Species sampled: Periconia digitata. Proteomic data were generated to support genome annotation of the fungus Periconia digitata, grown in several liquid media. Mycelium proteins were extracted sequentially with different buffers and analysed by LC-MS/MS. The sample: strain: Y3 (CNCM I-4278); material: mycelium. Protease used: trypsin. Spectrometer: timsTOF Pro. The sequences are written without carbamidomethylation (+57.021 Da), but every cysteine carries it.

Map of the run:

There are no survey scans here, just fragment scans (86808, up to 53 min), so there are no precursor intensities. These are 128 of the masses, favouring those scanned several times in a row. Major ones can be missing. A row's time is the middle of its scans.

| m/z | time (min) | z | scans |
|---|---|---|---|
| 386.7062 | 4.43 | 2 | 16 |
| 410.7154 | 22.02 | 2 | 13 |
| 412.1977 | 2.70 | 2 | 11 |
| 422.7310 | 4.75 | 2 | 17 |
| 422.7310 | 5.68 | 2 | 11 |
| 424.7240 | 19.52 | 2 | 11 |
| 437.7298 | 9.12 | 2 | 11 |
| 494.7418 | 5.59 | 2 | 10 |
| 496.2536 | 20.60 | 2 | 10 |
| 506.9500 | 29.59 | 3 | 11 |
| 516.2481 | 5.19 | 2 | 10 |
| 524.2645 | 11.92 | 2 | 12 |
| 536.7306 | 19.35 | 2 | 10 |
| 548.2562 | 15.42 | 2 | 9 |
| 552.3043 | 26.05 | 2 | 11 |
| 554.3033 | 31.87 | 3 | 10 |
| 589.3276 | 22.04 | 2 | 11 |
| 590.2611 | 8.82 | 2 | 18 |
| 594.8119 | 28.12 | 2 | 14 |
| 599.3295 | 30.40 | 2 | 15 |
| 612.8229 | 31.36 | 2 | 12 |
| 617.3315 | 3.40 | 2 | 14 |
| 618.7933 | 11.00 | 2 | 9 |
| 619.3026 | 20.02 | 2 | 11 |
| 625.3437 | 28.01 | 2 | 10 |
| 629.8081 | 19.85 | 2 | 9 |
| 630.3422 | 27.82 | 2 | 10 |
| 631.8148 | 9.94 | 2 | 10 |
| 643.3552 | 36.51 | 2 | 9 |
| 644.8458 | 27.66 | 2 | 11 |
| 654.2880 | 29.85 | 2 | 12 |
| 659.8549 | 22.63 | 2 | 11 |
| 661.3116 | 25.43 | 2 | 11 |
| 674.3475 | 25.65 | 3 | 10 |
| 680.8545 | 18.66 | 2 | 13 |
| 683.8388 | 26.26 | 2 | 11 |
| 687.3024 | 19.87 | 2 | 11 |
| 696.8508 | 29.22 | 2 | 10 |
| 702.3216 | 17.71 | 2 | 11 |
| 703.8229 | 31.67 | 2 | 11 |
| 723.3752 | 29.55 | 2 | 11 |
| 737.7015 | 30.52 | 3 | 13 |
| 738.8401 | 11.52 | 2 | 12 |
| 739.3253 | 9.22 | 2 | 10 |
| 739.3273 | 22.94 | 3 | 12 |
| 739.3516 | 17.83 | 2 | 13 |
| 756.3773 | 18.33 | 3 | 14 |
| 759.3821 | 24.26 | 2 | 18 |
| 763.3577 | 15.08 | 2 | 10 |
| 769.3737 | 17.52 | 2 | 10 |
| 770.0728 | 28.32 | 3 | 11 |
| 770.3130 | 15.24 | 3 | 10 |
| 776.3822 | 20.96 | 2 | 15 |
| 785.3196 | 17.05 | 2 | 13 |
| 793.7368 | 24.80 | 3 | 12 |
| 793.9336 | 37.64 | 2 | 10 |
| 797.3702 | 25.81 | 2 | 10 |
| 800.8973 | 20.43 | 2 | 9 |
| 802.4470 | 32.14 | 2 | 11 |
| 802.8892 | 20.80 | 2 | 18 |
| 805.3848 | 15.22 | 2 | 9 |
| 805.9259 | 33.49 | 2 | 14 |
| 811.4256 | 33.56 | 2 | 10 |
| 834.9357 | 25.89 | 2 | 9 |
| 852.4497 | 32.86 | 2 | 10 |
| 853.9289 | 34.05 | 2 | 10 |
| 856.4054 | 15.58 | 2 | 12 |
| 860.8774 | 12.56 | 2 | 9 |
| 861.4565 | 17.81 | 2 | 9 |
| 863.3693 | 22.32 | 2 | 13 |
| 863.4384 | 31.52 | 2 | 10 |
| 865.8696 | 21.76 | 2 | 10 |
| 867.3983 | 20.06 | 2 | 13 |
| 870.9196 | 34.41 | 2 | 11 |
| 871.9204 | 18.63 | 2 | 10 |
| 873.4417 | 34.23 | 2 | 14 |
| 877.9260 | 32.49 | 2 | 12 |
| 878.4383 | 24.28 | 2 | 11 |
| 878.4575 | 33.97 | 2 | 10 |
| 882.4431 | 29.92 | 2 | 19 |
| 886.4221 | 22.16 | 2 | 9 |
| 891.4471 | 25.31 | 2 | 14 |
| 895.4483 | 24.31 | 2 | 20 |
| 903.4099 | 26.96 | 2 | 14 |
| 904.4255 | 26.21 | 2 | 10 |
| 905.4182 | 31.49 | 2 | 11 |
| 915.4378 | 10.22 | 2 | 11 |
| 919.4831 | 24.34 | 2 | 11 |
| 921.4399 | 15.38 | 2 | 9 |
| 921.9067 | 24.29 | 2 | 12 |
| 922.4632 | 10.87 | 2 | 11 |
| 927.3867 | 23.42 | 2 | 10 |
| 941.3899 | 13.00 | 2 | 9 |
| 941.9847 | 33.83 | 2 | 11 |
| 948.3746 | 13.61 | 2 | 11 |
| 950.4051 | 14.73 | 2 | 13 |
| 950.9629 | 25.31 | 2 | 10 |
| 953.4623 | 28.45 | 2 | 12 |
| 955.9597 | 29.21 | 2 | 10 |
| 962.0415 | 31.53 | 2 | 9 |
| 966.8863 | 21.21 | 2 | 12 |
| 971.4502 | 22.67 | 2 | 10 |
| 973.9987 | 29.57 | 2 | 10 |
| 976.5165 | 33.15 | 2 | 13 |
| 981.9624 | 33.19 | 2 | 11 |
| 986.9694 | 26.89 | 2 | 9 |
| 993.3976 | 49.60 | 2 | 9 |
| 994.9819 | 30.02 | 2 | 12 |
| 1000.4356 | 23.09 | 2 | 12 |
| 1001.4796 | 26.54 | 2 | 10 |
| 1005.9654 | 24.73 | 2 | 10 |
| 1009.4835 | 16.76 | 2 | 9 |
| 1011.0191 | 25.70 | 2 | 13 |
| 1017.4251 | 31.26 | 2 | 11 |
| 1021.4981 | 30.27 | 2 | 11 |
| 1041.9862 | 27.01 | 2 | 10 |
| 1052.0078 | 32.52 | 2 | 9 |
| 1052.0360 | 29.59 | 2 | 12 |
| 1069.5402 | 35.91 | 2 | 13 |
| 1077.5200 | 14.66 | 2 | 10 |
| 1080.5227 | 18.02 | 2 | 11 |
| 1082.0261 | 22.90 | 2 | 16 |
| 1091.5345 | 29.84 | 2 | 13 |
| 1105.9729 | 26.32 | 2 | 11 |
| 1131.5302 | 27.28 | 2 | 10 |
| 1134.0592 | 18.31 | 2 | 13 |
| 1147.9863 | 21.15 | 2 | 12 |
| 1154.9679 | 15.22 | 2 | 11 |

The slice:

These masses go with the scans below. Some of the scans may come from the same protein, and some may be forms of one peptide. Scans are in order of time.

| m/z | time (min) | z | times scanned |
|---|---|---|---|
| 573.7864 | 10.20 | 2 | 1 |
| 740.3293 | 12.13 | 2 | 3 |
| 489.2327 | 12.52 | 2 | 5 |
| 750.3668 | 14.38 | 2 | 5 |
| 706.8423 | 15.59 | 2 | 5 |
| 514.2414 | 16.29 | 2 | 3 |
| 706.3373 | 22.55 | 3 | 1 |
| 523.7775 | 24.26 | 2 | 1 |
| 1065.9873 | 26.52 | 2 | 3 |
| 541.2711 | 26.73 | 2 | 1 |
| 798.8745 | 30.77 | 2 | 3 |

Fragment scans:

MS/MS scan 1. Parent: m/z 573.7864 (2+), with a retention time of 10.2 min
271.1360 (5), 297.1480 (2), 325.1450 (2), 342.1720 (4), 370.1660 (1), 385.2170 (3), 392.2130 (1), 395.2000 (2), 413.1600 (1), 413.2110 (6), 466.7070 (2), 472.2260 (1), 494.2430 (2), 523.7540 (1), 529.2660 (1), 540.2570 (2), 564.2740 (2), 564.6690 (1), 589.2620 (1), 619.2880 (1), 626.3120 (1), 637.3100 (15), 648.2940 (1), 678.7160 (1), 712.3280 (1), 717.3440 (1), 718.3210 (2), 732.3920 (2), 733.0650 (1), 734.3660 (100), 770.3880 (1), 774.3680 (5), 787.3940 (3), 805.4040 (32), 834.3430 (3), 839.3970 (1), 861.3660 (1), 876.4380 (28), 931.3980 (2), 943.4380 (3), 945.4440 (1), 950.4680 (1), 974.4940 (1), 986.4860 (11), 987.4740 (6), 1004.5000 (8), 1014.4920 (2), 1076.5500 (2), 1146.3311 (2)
Ion assignments: 540.2570: y4, 637.3100: y5 +P, 734.3660: y6 +P, 805.4040: y7 +A, 876.4380: y8 +A, 1004.5000: y9 +Q, 271.1360: b3 +AAQ, 342.1720: b4 +A, 413.2110: b5 +A, 770.3880: b8 +PPY, 717.3440: y6-NH3, 787.3940: y7-H2O, 986.4860: y9-H2O, 987.4740: y9-NH3, 494.2430: y9-NH3++, 529.2660: y10-H2O++, 325.1450: b4-NH3, 395.2000: b5-H2O, 385.2170: a5
Proposed sequence: AAQAAPPYTEK
Match confidence: high, 99%
From: Peptidase A1 domain-containing protein (PDIGIT_LOCUS2820, A0A9W4U7X2)

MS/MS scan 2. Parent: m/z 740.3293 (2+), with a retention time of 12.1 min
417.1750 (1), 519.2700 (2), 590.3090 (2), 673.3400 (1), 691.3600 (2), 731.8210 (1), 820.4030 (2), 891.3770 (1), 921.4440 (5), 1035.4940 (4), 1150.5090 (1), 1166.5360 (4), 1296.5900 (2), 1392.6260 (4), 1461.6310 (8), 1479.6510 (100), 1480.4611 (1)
Ion assignments: 519.2700: y5, 590.3090: y6 +A, 691.3600: y7 +T, 820.4030: y8 +E, 921.4440: y9 +T, 1035.4940: y10 +N, 1166.5360: y11 +M, 1392.6260: y13 +PE, 673.3400: y7-H2O, 731.8210: p-NH3++, 1479.6510: p
Proposed sequence: SPEMNTETAGSEVK
Match confidence: high, 99%
From: Peptidase A1 domain-containing protein (PDIGIT_LOCUS2820, A0A9W4U7X2)

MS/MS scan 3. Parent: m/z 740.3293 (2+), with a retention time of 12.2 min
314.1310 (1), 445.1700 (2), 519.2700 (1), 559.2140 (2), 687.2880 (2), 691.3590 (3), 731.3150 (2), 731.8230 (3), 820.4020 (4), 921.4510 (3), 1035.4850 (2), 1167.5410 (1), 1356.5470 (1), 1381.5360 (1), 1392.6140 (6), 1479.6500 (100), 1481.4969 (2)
Same precursor as scan 2 and at about the same time. The peaks in common include scan 2's y5, y7, y8, y9, y10 and y13.
Ion assignments: 519.2700: y5, 691.3590: y7 +TA, 820.4020: y8 +E, 921.4510: y9 +T, 1035.4850: y10 +N, 1392.6140: y13 +PEM, 314.1310: b3 +SPE, 445.1700: b4 +M, 559.2140: b5 +N, 731.3150: p-H2O++, 731.8230: p-NH3++, 1479.6500: p
Proposed sequence: SPEMNTETAGSEVK
Match confidence: high, 99%
From: Peptidase A1 domain-containing protein (PDIGIT_LOCUS2820, A0A9W4U7X2)

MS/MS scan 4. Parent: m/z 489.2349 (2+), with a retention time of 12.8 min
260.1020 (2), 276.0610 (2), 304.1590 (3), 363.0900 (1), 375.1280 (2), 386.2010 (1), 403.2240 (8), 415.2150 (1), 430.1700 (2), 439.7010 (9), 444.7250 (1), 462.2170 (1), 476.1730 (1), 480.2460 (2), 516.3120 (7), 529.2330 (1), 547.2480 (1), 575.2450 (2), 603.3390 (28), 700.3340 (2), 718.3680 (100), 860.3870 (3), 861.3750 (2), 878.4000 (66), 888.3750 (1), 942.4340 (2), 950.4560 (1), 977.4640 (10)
Ion assignments: 304.1590: y2 +ER, 403.2240: y3 +V, 516.3120: y4 +L, 603.3390: y5 +S, 718.3680: y6 +D, 878.4000: y7 +C, 439.7010: y7++, 260.1020: b2 +VC, 375.1280: b3 +D, 575.2450: b5 +SL, 386.2010: y3-NH3, 860.3870: y7-H2O, 861.3750: y7-NH3, 547.2480: a5, 977.4640: p, 276.0610: CD internal, 415.2150: DSLV internal, 476.1730: CDSL internal
Proposed sequence: VCDSLVER
Match confidence: high, 99%
From: Peptidase A1 domain-containing protein (PDIGIT_LOCUS2820, A0A9W4U7X2)

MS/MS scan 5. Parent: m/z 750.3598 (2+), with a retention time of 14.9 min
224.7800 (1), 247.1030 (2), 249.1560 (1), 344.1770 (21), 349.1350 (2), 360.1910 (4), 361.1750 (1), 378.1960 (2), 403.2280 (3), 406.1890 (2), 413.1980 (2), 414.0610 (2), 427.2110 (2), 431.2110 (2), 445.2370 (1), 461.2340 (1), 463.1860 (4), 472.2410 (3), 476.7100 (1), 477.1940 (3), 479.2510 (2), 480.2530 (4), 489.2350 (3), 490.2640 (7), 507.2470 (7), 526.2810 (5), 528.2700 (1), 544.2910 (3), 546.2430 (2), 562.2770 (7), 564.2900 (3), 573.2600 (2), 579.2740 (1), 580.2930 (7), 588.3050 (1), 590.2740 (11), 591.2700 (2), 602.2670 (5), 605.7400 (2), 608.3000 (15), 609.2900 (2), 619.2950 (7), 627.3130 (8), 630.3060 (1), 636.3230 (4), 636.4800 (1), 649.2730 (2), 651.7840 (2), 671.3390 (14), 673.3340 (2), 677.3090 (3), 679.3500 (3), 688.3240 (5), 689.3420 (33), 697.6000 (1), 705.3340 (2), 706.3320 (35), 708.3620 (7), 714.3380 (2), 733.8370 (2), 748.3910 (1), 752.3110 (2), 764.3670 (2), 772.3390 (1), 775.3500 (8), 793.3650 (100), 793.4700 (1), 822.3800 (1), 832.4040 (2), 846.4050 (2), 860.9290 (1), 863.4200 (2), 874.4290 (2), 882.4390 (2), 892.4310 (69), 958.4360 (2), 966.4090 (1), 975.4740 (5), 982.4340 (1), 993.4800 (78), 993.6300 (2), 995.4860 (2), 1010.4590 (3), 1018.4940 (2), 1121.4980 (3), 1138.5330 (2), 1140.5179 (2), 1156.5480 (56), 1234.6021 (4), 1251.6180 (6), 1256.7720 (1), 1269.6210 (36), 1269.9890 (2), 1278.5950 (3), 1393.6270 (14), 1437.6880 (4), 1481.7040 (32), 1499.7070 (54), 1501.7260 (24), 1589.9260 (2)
Ion assignments: 403.2280: y3 +QQK, 490.2640: y4 +S, 619.2950: y5 +E, 706.3320: y6 +S, 793.3650: y7 +S, 892.4310: y8 +V, 993.4800: y9 +T, 1156.5480: y10 +Y, 1269.6210: y11 +L, 344.1770: b3 +TEL, 507.2470: b4 +Y, 608.3000: b5 +T, 1010.4590: b9, 602.2670: y5-NH3, 688.3240: y6-H2O, 775.3500: y7-H2O, 874.4290: y8-H2O, 975.4740: y9-H2O, 1138.5330: y10-H2O, 1251.6180: y11-H2O, 489.2350: b4-H2O, 590.2740: b5-H2O, 689.3420: b6-H2O, 863.4200: b8-H2O, 479.2510: a4, 580.2930: a5, 1499.7070: p
Proposed sequence: TELYTVSSESQQK
Match confidence: high, 99%
From: Peptidase A1 domain-containing protein (PDIGIT_LOCUS2820, A0A9W4U7X2)

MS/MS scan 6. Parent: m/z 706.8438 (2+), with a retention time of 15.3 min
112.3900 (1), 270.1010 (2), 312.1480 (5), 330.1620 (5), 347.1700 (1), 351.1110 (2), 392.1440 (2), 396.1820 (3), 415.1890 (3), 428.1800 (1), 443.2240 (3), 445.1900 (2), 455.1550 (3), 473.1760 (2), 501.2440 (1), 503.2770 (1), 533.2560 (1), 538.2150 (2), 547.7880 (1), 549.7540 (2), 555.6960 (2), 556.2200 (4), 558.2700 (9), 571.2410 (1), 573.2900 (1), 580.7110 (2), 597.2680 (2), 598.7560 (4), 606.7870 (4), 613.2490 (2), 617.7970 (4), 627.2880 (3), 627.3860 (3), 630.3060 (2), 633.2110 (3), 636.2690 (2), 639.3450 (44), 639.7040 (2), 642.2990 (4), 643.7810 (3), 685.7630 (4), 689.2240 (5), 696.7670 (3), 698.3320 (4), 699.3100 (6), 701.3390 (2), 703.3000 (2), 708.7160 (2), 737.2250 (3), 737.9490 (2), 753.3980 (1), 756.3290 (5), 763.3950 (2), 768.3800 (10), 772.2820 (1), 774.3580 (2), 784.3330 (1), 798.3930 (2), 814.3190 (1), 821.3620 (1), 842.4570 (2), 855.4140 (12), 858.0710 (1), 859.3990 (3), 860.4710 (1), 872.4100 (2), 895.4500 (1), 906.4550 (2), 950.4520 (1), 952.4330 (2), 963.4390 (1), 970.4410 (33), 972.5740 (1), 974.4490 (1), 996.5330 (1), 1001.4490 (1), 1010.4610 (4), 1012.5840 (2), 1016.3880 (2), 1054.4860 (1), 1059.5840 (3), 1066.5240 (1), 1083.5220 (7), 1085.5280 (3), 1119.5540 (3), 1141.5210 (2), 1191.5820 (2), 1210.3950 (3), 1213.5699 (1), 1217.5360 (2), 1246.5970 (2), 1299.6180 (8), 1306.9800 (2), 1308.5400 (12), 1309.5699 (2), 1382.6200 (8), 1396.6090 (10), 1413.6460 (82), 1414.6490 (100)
Ion assignments: 639.3450: y6, 768.3800: y7 +E, 855.4140: y8 +S, 970.4410: y9 +D, 1083.5220: y10 +L, 606.7870: y11++ +E, 1299.6180: y12 +S, 330.1620: b3 +ISE, 558.2700: b5 +LD, 774.3580: b7 +SE, 952.4330: y9-H2O, 1066.5240: y10-NH3, 533.2560: y10-H2O++, 312.1480: b3-H2O, 627.2880: b6-H2O, 756.3290: b7-H2O, 950.4520: b9-H2O, 698.3320: p-NH3++, 396.1820: PPNS internal, 445.1900: SELD internal
Proposed sequence: ISELDSEPPNSPK
Match confidence: high, 99%
From: Peptidase A1 domain-containing protein (PDIGIT_LOCUS2820, A0A9W4U7X2)

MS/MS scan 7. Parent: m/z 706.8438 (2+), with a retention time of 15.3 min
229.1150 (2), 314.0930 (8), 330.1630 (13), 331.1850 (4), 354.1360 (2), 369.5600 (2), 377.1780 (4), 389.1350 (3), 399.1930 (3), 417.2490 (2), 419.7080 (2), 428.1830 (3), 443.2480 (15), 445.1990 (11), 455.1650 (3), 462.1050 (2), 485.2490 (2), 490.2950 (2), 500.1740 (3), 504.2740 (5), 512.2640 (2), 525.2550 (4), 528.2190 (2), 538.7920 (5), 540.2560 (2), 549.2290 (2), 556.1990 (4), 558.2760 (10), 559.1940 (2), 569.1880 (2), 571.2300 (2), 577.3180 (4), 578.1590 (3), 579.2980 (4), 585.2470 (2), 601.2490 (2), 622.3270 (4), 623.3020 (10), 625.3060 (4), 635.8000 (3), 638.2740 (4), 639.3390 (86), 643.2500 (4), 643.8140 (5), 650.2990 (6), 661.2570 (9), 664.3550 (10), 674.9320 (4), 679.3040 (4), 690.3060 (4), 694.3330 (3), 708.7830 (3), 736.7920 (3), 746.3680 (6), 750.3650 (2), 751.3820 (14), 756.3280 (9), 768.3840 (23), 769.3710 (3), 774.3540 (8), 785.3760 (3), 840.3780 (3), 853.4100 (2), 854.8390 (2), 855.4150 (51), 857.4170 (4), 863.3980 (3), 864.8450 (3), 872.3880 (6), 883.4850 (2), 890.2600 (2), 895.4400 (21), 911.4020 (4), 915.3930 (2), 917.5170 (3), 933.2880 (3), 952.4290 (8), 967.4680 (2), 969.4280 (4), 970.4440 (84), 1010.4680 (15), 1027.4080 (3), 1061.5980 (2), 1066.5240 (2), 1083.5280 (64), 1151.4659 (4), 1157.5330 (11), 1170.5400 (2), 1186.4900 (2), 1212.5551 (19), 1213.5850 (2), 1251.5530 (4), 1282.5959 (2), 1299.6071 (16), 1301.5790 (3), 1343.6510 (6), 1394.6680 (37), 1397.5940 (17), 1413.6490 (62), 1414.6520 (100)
Same precursor as scan 6 and at about the same time. Recurring here: that scan's b5, b7, y6, y7, y8, y9, y10 and y12.
Ion assignments: 639.3390: y6, 768.3840: y7 +E, 855.4150: y8 +S, 970.4440: y9 +D, 1083.5280: y10 +L, 1212.5551: y11 +E, 1299.6071: y12 +S, 650.2990: y12++, 330.1630: b3 +ISE, 443.2480: b4 +L, 558.2760: b5 +D, 774.3540: b7 +SE, 525.2550: y5-NH3, 622.3270: y6-NH3, 750.3650: y7-H2O, 419.7080: y8-NH3++, 952.4290: y9-H2O, 1066.5240: y10-NH3, 1282.5959: y12-NH3, 540.2560: b5-H2O, 756.3280: b7-H2O, 229.1150: LD internal
Proposed sequence: ISELDSEPPNSPK
Match confidence: high, 99%
From: Peptidase A1 domain-containing protein (PDIGIT_LOCUS2820, A0A9W4U7X2)

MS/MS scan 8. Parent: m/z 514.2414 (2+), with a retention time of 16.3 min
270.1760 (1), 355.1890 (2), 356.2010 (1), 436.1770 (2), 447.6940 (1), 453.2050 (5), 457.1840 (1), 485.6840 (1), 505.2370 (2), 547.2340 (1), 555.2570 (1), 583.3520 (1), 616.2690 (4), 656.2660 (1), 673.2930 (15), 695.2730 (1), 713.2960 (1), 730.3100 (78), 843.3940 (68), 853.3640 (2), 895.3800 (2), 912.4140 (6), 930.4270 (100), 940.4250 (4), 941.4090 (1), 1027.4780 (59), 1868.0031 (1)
Ion assignments: 453.2050: y3 +YDR, 616.2690: y4 +Y, 673.2930: y5 +G, 730.3100: y6 +G, 843.3940: y7 +L, 930.4270: y8 +S, 853.3640: b8, 436.1770: y3-NH3, 656.2660: y5-NH3, 912.4140: y8-H2O, 270.1760: a3, 505.2370: p-H2O++, 1027.4780: p
Proposed sequence: PSLGGYYDR
Match confidence: high, 99%
From: Peptidase A1 domain-containing protein (PDIGIT_LOCUS2820, A0A9W4U7X2)

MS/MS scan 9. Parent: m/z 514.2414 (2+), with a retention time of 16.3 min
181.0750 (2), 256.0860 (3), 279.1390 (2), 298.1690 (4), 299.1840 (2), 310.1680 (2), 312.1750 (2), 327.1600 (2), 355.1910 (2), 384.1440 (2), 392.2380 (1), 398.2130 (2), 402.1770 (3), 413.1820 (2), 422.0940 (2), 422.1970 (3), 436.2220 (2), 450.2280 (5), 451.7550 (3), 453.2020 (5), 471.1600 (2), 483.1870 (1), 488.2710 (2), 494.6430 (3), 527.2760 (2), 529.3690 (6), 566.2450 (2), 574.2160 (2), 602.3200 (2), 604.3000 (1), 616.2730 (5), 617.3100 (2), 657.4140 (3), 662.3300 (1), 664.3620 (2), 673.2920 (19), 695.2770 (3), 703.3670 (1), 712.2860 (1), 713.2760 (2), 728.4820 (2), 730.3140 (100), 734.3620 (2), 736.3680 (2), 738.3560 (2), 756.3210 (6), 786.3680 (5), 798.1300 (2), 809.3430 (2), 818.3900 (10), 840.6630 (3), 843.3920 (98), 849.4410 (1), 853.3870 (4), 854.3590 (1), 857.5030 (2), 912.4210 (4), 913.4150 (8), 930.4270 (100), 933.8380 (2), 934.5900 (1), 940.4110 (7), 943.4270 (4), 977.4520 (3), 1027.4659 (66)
Same precursor as scan 8 and at about the same time. Shared peaks include that scan's y3, y4, y5, y6, y7 and y8.
Ion assignments: 453.2020: y3 +YDR, 616.2730: y4 +Y, 673.2920: y5 +G, 730.3140: y6 +G, 843.3920: y7 +L, 422.1970: y7++, 930.4270: y8 +S, 355.1910: b4, 738.3560: b7 +GYY, 853.3870: b8 +D, 713.2760: y6-NH3, 912.4210: y8-H2O, 913.4150: y8-NH3
Proposed sequence: PSLGGYYDR
Match confidence: high, 99%
From: Peptidase A1 domain-containing protein (PDIGIT_LOCUS2820, A0A9W4U7X2)

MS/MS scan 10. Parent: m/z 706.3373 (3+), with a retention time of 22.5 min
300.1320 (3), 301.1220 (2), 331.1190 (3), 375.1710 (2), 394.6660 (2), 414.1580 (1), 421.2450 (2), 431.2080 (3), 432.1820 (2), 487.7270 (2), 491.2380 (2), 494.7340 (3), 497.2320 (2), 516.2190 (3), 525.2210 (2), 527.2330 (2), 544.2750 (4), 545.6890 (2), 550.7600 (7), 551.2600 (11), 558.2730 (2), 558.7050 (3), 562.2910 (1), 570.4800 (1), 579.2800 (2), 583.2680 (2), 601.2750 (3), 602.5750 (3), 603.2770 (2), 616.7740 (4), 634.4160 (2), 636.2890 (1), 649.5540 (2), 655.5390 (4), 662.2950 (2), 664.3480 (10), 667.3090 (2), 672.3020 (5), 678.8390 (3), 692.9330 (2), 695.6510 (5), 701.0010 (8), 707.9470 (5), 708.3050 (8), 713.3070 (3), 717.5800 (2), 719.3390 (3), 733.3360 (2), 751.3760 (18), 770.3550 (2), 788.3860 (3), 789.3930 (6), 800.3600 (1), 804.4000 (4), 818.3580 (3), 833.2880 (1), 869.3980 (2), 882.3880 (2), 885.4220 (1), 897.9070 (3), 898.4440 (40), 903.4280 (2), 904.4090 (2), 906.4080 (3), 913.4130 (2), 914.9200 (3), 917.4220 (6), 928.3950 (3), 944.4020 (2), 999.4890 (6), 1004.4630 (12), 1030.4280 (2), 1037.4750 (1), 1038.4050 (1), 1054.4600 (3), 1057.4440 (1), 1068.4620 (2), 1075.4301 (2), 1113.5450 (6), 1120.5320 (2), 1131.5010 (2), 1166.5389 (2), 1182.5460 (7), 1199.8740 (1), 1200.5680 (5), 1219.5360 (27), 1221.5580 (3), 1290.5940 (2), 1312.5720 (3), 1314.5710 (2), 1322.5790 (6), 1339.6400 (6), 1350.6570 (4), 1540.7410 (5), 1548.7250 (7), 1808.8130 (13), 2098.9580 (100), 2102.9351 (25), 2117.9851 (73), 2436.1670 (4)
Ion assignments: 551.2600: y5, 664.3480: y6 +L, 751.3760: y7 +S, 898.4440: y8 +F, 999.4890: y9 +T, 1113.5450: y10 +N, 1200.5680: y11 +S, 913.4130: y17++, 788.3860: b7, 917.4220: b8 +E, 1004.4630: b9 +S, 1219.5360: b11 +NT, 491.2380: y9-H2O++, 1182.5460: y11-H2O, 1312.5720: y12-NH3, 1808.8130: y17-NH3, 904.4090: y17-H2O++, 672.3020: b6-NH3, 550.7600: b10-H2O++, 601.2750: b11-H2O++, 1548.7250: b14-H2O, 869.3980: b16-NH3++, 331.1190: ESN internal, 431.2080: LTSE internal, 497.2320: PDANV internal
Proposed sequence: YKPDANVESNTFSLTSESK
Match confidence: high, 99%
From: Peptidase A1 domain-containing protein (PDIGIT_LOCUS2820, A0A9W4U7X2)

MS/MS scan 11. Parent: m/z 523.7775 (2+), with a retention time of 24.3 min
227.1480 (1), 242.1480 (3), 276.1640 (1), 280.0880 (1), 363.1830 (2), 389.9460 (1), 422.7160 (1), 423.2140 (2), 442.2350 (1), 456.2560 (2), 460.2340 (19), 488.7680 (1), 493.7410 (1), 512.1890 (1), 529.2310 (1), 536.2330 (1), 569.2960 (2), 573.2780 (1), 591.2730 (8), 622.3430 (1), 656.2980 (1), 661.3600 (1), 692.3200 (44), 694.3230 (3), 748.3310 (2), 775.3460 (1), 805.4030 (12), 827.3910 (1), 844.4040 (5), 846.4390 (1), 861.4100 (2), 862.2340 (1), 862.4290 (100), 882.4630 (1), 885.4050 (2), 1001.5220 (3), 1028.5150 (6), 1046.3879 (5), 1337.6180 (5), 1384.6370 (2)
Ion assignments: 363.1830: y3 +SEK, 460.2340: y4 +P, 591.2730: y5 +M, 692.3200: y6 +T, 805.4030: y7 +L, 862.4290: y8 +G, 242.1480: b3 +ALG
Proposed sequence: ALGLTMPSEK
Match confidence: high, 99%
From: Peptidase A1 domain-containing protein (PDIGIT_LOCUS2820, A0A9W4U7X2)

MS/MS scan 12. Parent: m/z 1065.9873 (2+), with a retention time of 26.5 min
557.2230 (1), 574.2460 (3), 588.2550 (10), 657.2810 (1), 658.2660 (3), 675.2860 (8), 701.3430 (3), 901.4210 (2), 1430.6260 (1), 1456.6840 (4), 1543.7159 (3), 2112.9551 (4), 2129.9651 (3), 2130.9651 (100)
Ion assignments: 588.2550: y6, 701.3430: y7 +L, 901.4210: y9 +AE, 1456.6840: y16, 574.2460: b6, 675.2860: b7 +T, 1430.6260: b16, 1543.7159: b17 +L, 557.2230: b6-NH3, 657.2810: b7-H2O, 658.2660: b7-NH3, 2130.9651: p
Proposed sequence: DSSGNITPASGSGVAELPGDDGK
Match confidence: low, 60%
From: Peptidase A1 domain-containing protein (PDIGIT_LOCUS2820, A0A9W4U7X2), if the peptide is right

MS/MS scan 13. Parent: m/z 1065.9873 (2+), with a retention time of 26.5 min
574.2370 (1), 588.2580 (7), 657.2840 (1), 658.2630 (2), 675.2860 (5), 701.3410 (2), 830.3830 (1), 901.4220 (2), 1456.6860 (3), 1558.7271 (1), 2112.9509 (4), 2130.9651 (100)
Ion assignments: 588.2580: y6, 701.3410: y7 +L, 830.3830: y8 +E, 901.4220: y9 +A, 1456.6860: y16, 574.2370: b6, 675.2860: b7 +T, 657.2840: b7-H2O, 658.2630: b7-NH3, 2130.9651: p
Proposed sequence: DSSGNITPASGSGVAELPGDDGK
Match confidence: fairly high, 90%
From: Peptidase A1 domain-containing protein (PDIGIT_LOCUS2820, A0A9W4U7X2)

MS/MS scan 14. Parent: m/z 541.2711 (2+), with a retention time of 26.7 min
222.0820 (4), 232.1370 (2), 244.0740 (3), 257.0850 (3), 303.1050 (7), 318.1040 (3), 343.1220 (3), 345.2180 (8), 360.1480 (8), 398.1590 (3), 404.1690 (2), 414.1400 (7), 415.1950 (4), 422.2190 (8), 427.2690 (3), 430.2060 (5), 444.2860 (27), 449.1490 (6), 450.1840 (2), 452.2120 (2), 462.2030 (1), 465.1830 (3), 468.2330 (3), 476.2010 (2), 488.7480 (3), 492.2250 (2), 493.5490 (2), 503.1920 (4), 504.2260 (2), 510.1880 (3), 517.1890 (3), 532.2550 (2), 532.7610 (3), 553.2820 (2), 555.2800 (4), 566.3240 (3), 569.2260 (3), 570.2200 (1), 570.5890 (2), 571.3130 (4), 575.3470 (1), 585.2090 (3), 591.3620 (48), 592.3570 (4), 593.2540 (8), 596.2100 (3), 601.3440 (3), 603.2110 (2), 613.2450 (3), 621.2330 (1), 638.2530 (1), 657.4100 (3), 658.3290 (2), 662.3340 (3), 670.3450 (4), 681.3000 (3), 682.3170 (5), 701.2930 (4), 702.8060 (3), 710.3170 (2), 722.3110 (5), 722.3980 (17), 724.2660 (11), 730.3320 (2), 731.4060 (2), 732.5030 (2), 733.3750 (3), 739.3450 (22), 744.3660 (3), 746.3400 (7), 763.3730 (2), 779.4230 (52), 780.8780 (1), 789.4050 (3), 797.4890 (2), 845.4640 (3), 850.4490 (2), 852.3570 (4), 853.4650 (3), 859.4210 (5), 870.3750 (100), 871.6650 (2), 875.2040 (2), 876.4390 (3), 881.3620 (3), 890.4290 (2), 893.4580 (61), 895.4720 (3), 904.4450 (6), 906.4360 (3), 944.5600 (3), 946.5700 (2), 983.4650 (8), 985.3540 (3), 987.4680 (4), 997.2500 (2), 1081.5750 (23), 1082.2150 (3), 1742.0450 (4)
Ion assignments: 232.1370: y2 +GR, 345.2180: y3 +L, 444.2860: y4 +V, 591.3620: y5 +F, 722.3980: y6 +M, 779.4230: y7 +G, 893.4580: y8 +N, 360.1480: b4, 638.2530: b6 +MF, 427.2690: y4-NH3, 876.4390: y8-NH3, 488.7480: y9-H2O++, 343.1220: b4-NH3, 621.2330: b6-NH3, 532.7610: p-NH3++
Proposed sequence: STNGMFVLGR
Match confidence: high, 99%
From: Peptidase A1 domain-containing protein (PDIGIT_LOCUS2820, A0A9W4U7X2)

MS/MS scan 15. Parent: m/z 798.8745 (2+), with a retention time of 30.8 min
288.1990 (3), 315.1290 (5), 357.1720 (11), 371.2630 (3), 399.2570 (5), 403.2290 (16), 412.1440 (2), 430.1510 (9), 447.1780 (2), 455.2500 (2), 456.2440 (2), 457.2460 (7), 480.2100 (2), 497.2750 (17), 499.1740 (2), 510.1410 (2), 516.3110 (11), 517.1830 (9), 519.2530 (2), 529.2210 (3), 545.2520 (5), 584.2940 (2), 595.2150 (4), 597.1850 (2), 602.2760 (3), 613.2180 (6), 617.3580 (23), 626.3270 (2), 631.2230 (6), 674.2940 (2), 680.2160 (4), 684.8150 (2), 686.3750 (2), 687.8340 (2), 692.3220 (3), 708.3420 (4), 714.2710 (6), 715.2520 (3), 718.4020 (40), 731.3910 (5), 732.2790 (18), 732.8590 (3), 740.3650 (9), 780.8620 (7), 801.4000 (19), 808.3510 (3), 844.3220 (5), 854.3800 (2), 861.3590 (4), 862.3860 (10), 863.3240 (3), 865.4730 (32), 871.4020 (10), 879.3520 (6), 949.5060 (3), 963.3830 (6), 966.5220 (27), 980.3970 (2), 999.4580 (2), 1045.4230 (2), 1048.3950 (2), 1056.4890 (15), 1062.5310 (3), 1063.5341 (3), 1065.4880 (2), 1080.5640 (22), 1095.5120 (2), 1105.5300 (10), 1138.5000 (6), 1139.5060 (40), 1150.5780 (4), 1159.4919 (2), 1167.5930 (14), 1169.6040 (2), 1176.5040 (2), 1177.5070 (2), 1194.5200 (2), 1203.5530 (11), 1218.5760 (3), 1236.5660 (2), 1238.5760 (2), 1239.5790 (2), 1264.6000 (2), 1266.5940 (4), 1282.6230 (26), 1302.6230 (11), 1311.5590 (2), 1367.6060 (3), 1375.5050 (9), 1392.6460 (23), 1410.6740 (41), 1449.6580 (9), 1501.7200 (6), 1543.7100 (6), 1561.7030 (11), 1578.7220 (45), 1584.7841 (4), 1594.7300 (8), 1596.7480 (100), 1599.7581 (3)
Ion assignments: 288.1990: y2 +LR, 403.2290: y3 +D, 516.3110: y4 +I, 617.3580: y5 +T, 718.4020: y6 +T, 865.4730: y7 +F, 966.5220: y8 +T, 1080.5640: y9 +N, 1167.5930: y10 +S, 584.2940: y10++, 1282.6230: y11 +D, 1410.6740: y12 +Q, 315.1290: b3 +DAQ, 430.1510: b4 +D, 517.1830: b5 +S, 631.2230: b6 +N, 732.2790: b7 +T, 879.3520: b8 +F, 980.3970: b9 +T, 1194.5200: b11 +TI, 949.5060: y8-NH3, 1062.5310: y9-H2O, 1063.5341: y9-NH3, 1150.5780: y10-NH3, 1264.6000: y11-H2O, 1392.6460: y12-H2O, 732.8590: y13-NH3++, 412.1440: b4-H2O, 499.1740: b5-H2O, 613.2180: b6-H2O, 714.2710: b7-H2O, 715.2520: b7-NH3, 963.3830: b9-NH3, 1176.5040: b11-H2O, 1177.5070: b11-NH3, 1596.7480: p
Proposed sequence: DAQDSNTFTTIDLR
Match confidence: high, 99%
From: Peptidase A1 domain-containing protein (PDIGIT_LOCUS2820, A0A9W4U7X2)

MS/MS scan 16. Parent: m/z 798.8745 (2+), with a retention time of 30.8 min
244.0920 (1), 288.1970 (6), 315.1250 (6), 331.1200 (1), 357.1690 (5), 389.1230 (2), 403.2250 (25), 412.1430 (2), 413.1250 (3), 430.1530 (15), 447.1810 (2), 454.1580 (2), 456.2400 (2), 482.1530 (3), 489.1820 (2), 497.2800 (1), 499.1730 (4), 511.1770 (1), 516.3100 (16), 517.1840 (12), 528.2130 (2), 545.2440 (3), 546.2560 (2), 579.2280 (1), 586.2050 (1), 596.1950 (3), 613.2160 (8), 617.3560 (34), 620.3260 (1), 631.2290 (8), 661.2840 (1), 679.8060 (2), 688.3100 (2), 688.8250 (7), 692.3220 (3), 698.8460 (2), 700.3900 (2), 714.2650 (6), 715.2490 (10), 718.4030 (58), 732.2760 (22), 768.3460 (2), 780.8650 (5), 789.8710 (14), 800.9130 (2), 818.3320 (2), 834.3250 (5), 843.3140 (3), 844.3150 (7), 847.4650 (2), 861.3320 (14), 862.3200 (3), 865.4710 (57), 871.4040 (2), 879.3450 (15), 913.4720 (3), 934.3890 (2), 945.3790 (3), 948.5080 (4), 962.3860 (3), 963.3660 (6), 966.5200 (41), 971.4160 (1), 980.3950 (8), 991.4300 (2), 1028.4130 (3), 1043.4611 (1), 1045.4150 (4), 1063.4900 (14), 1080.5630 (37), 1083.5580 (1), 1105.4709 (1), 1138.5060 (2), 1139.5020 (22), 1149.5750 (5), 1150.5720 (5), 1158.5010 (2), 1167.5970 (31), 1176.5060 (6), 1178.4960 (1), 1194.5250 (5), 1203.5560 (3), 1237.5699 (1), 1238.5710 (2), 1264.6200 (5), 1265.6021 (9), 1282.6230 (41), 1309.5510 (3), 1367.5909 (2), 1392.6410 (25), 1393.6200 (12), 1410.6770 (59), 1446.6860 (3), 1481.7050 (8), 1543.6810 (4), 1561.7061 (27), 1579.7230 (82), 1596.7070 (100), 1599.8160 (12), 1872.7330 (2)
Same precursor as scan 15 and at about the same time. Recurring here: scan 15's y5, y6, y7, y8, y9, y10, y11 and y12.
Ion assignments: 288.1970: y2 +LR, 403.2250: y3 +D, 516.3100: y4 +I, 617.3560: y5 +T, 718.4030: y6 +T, 865.4710: y7 +F, 966.5200: y8 +T, 1080.5630: y9 +N, 1167.5970: y10 +S, 1282.6230: y11 +D, 1410.6770: y12 +Q, 1481.7050: y13 +A, 315.1250: b3 +DAQ, 430.1530: b4 +D, 517.1840: b5 +S, 631.2290: b6 +N, 732.2760: b7 +T, 879.3450: b8 +F, 980.3950: b9 +T, 1194.5250: b11 +TI, 1309.5510: b12 +D, 700.3900: y6-H2O, 847.4650: y7-H2O, 948.5080: y8-H2O, 1149.5750: y10-H2O, 1150.5720: y10-NH3, 1264.6200: y11-H2O, 1265.6021: y11-NH3, 412.1430: b4-H2O, 413.1250: b4-NH3, 499.1730: b5-H2O, 613.2160: b6-H2O, 714.2650: b7-H2O, 715.2490: b7-NH3, 861.3320: b8-H2O, 862.3200: b8-NH3, 962.3860: b9-H2O, 963.3660: b9-NH3, 1176.5060: b11-H2O, 789.8710: p-H2O++, 244.0920: QD internal, 331.1200: QDS internal
Proposed sequence: DAQDSNTFTTIDLR
Match confidence: high, 99%
From: Peptidase A1 domain-containing protein (PDIGIT_LOCUS2820, A0A9W4U7X2)

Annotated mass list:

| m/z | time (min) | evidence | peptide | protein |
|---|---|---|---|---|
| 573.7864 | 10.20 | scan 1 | AAQAAPPYTEK | Peptidase A1 domain-containing protein (A0A9W4U7X2) |
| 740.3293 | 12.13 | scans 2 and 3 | SPEMNTETAGSEVK | Peptidase A1 domain-containing protein (A0A9W4U7X2) |
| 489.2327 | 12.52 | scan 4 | VCDSLVER | Peptidase A1 domain-containing protein (A0A9W4U7X2) |
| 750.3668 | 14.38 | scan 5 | TELYTVSSESQQK | Peptidase A1 domain-containing protein (A0A9W4U7X2) |
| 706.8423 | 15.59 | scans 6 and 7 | ISELDSEPPNSPK | Peptidase A1 domain-containing protein (A0A9W4U7X2) |
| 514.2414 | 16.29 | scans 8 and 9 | PSLGGYYDR | Peptidase A1 domain-containing protein (A0A9W4U7X2) |
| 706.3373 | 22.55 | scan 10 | YKPDANVESNTFSLTSESK | Peptidase A1 domain-containing protein (A0A9W4U7X2) |
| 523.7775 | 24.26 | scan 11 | ALGLTMPSEK | Peptidase A1 domain-containing protein (A0A9W4U7X2) |
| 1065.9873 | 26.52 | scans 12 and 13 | DSSGNITPASGSGVAELPGDDGK | Peptidase A1 domain-containing protein (A0A9W4U7X2) |
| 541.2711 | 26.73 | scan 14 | STNGMFVLGR | Peptidase A1 domain-containing protein (A0A9W4U7X2) |
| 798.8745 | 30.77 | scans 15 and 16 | DAQDSNTFTTIDLR | Peptidase A1 domain-containing protein (A0A9W4U7X2) |

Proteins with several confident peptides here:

- Scans 1, 2, 3, 4, 5, 6, 7, 8, 9, 10, 11, 13, 14, 15 and 16: 11 peptides of Peptidase A1 domain-containing protein (PDIGIT_LOCUS2820, A0A9W4U7X2). These scans cover residues 221-230, 243-261, 280-287, 296-308, 323-336, 363-372, 463-487, 491-512 and 565-587 of its 692 residues. Scan 12 may belong here too.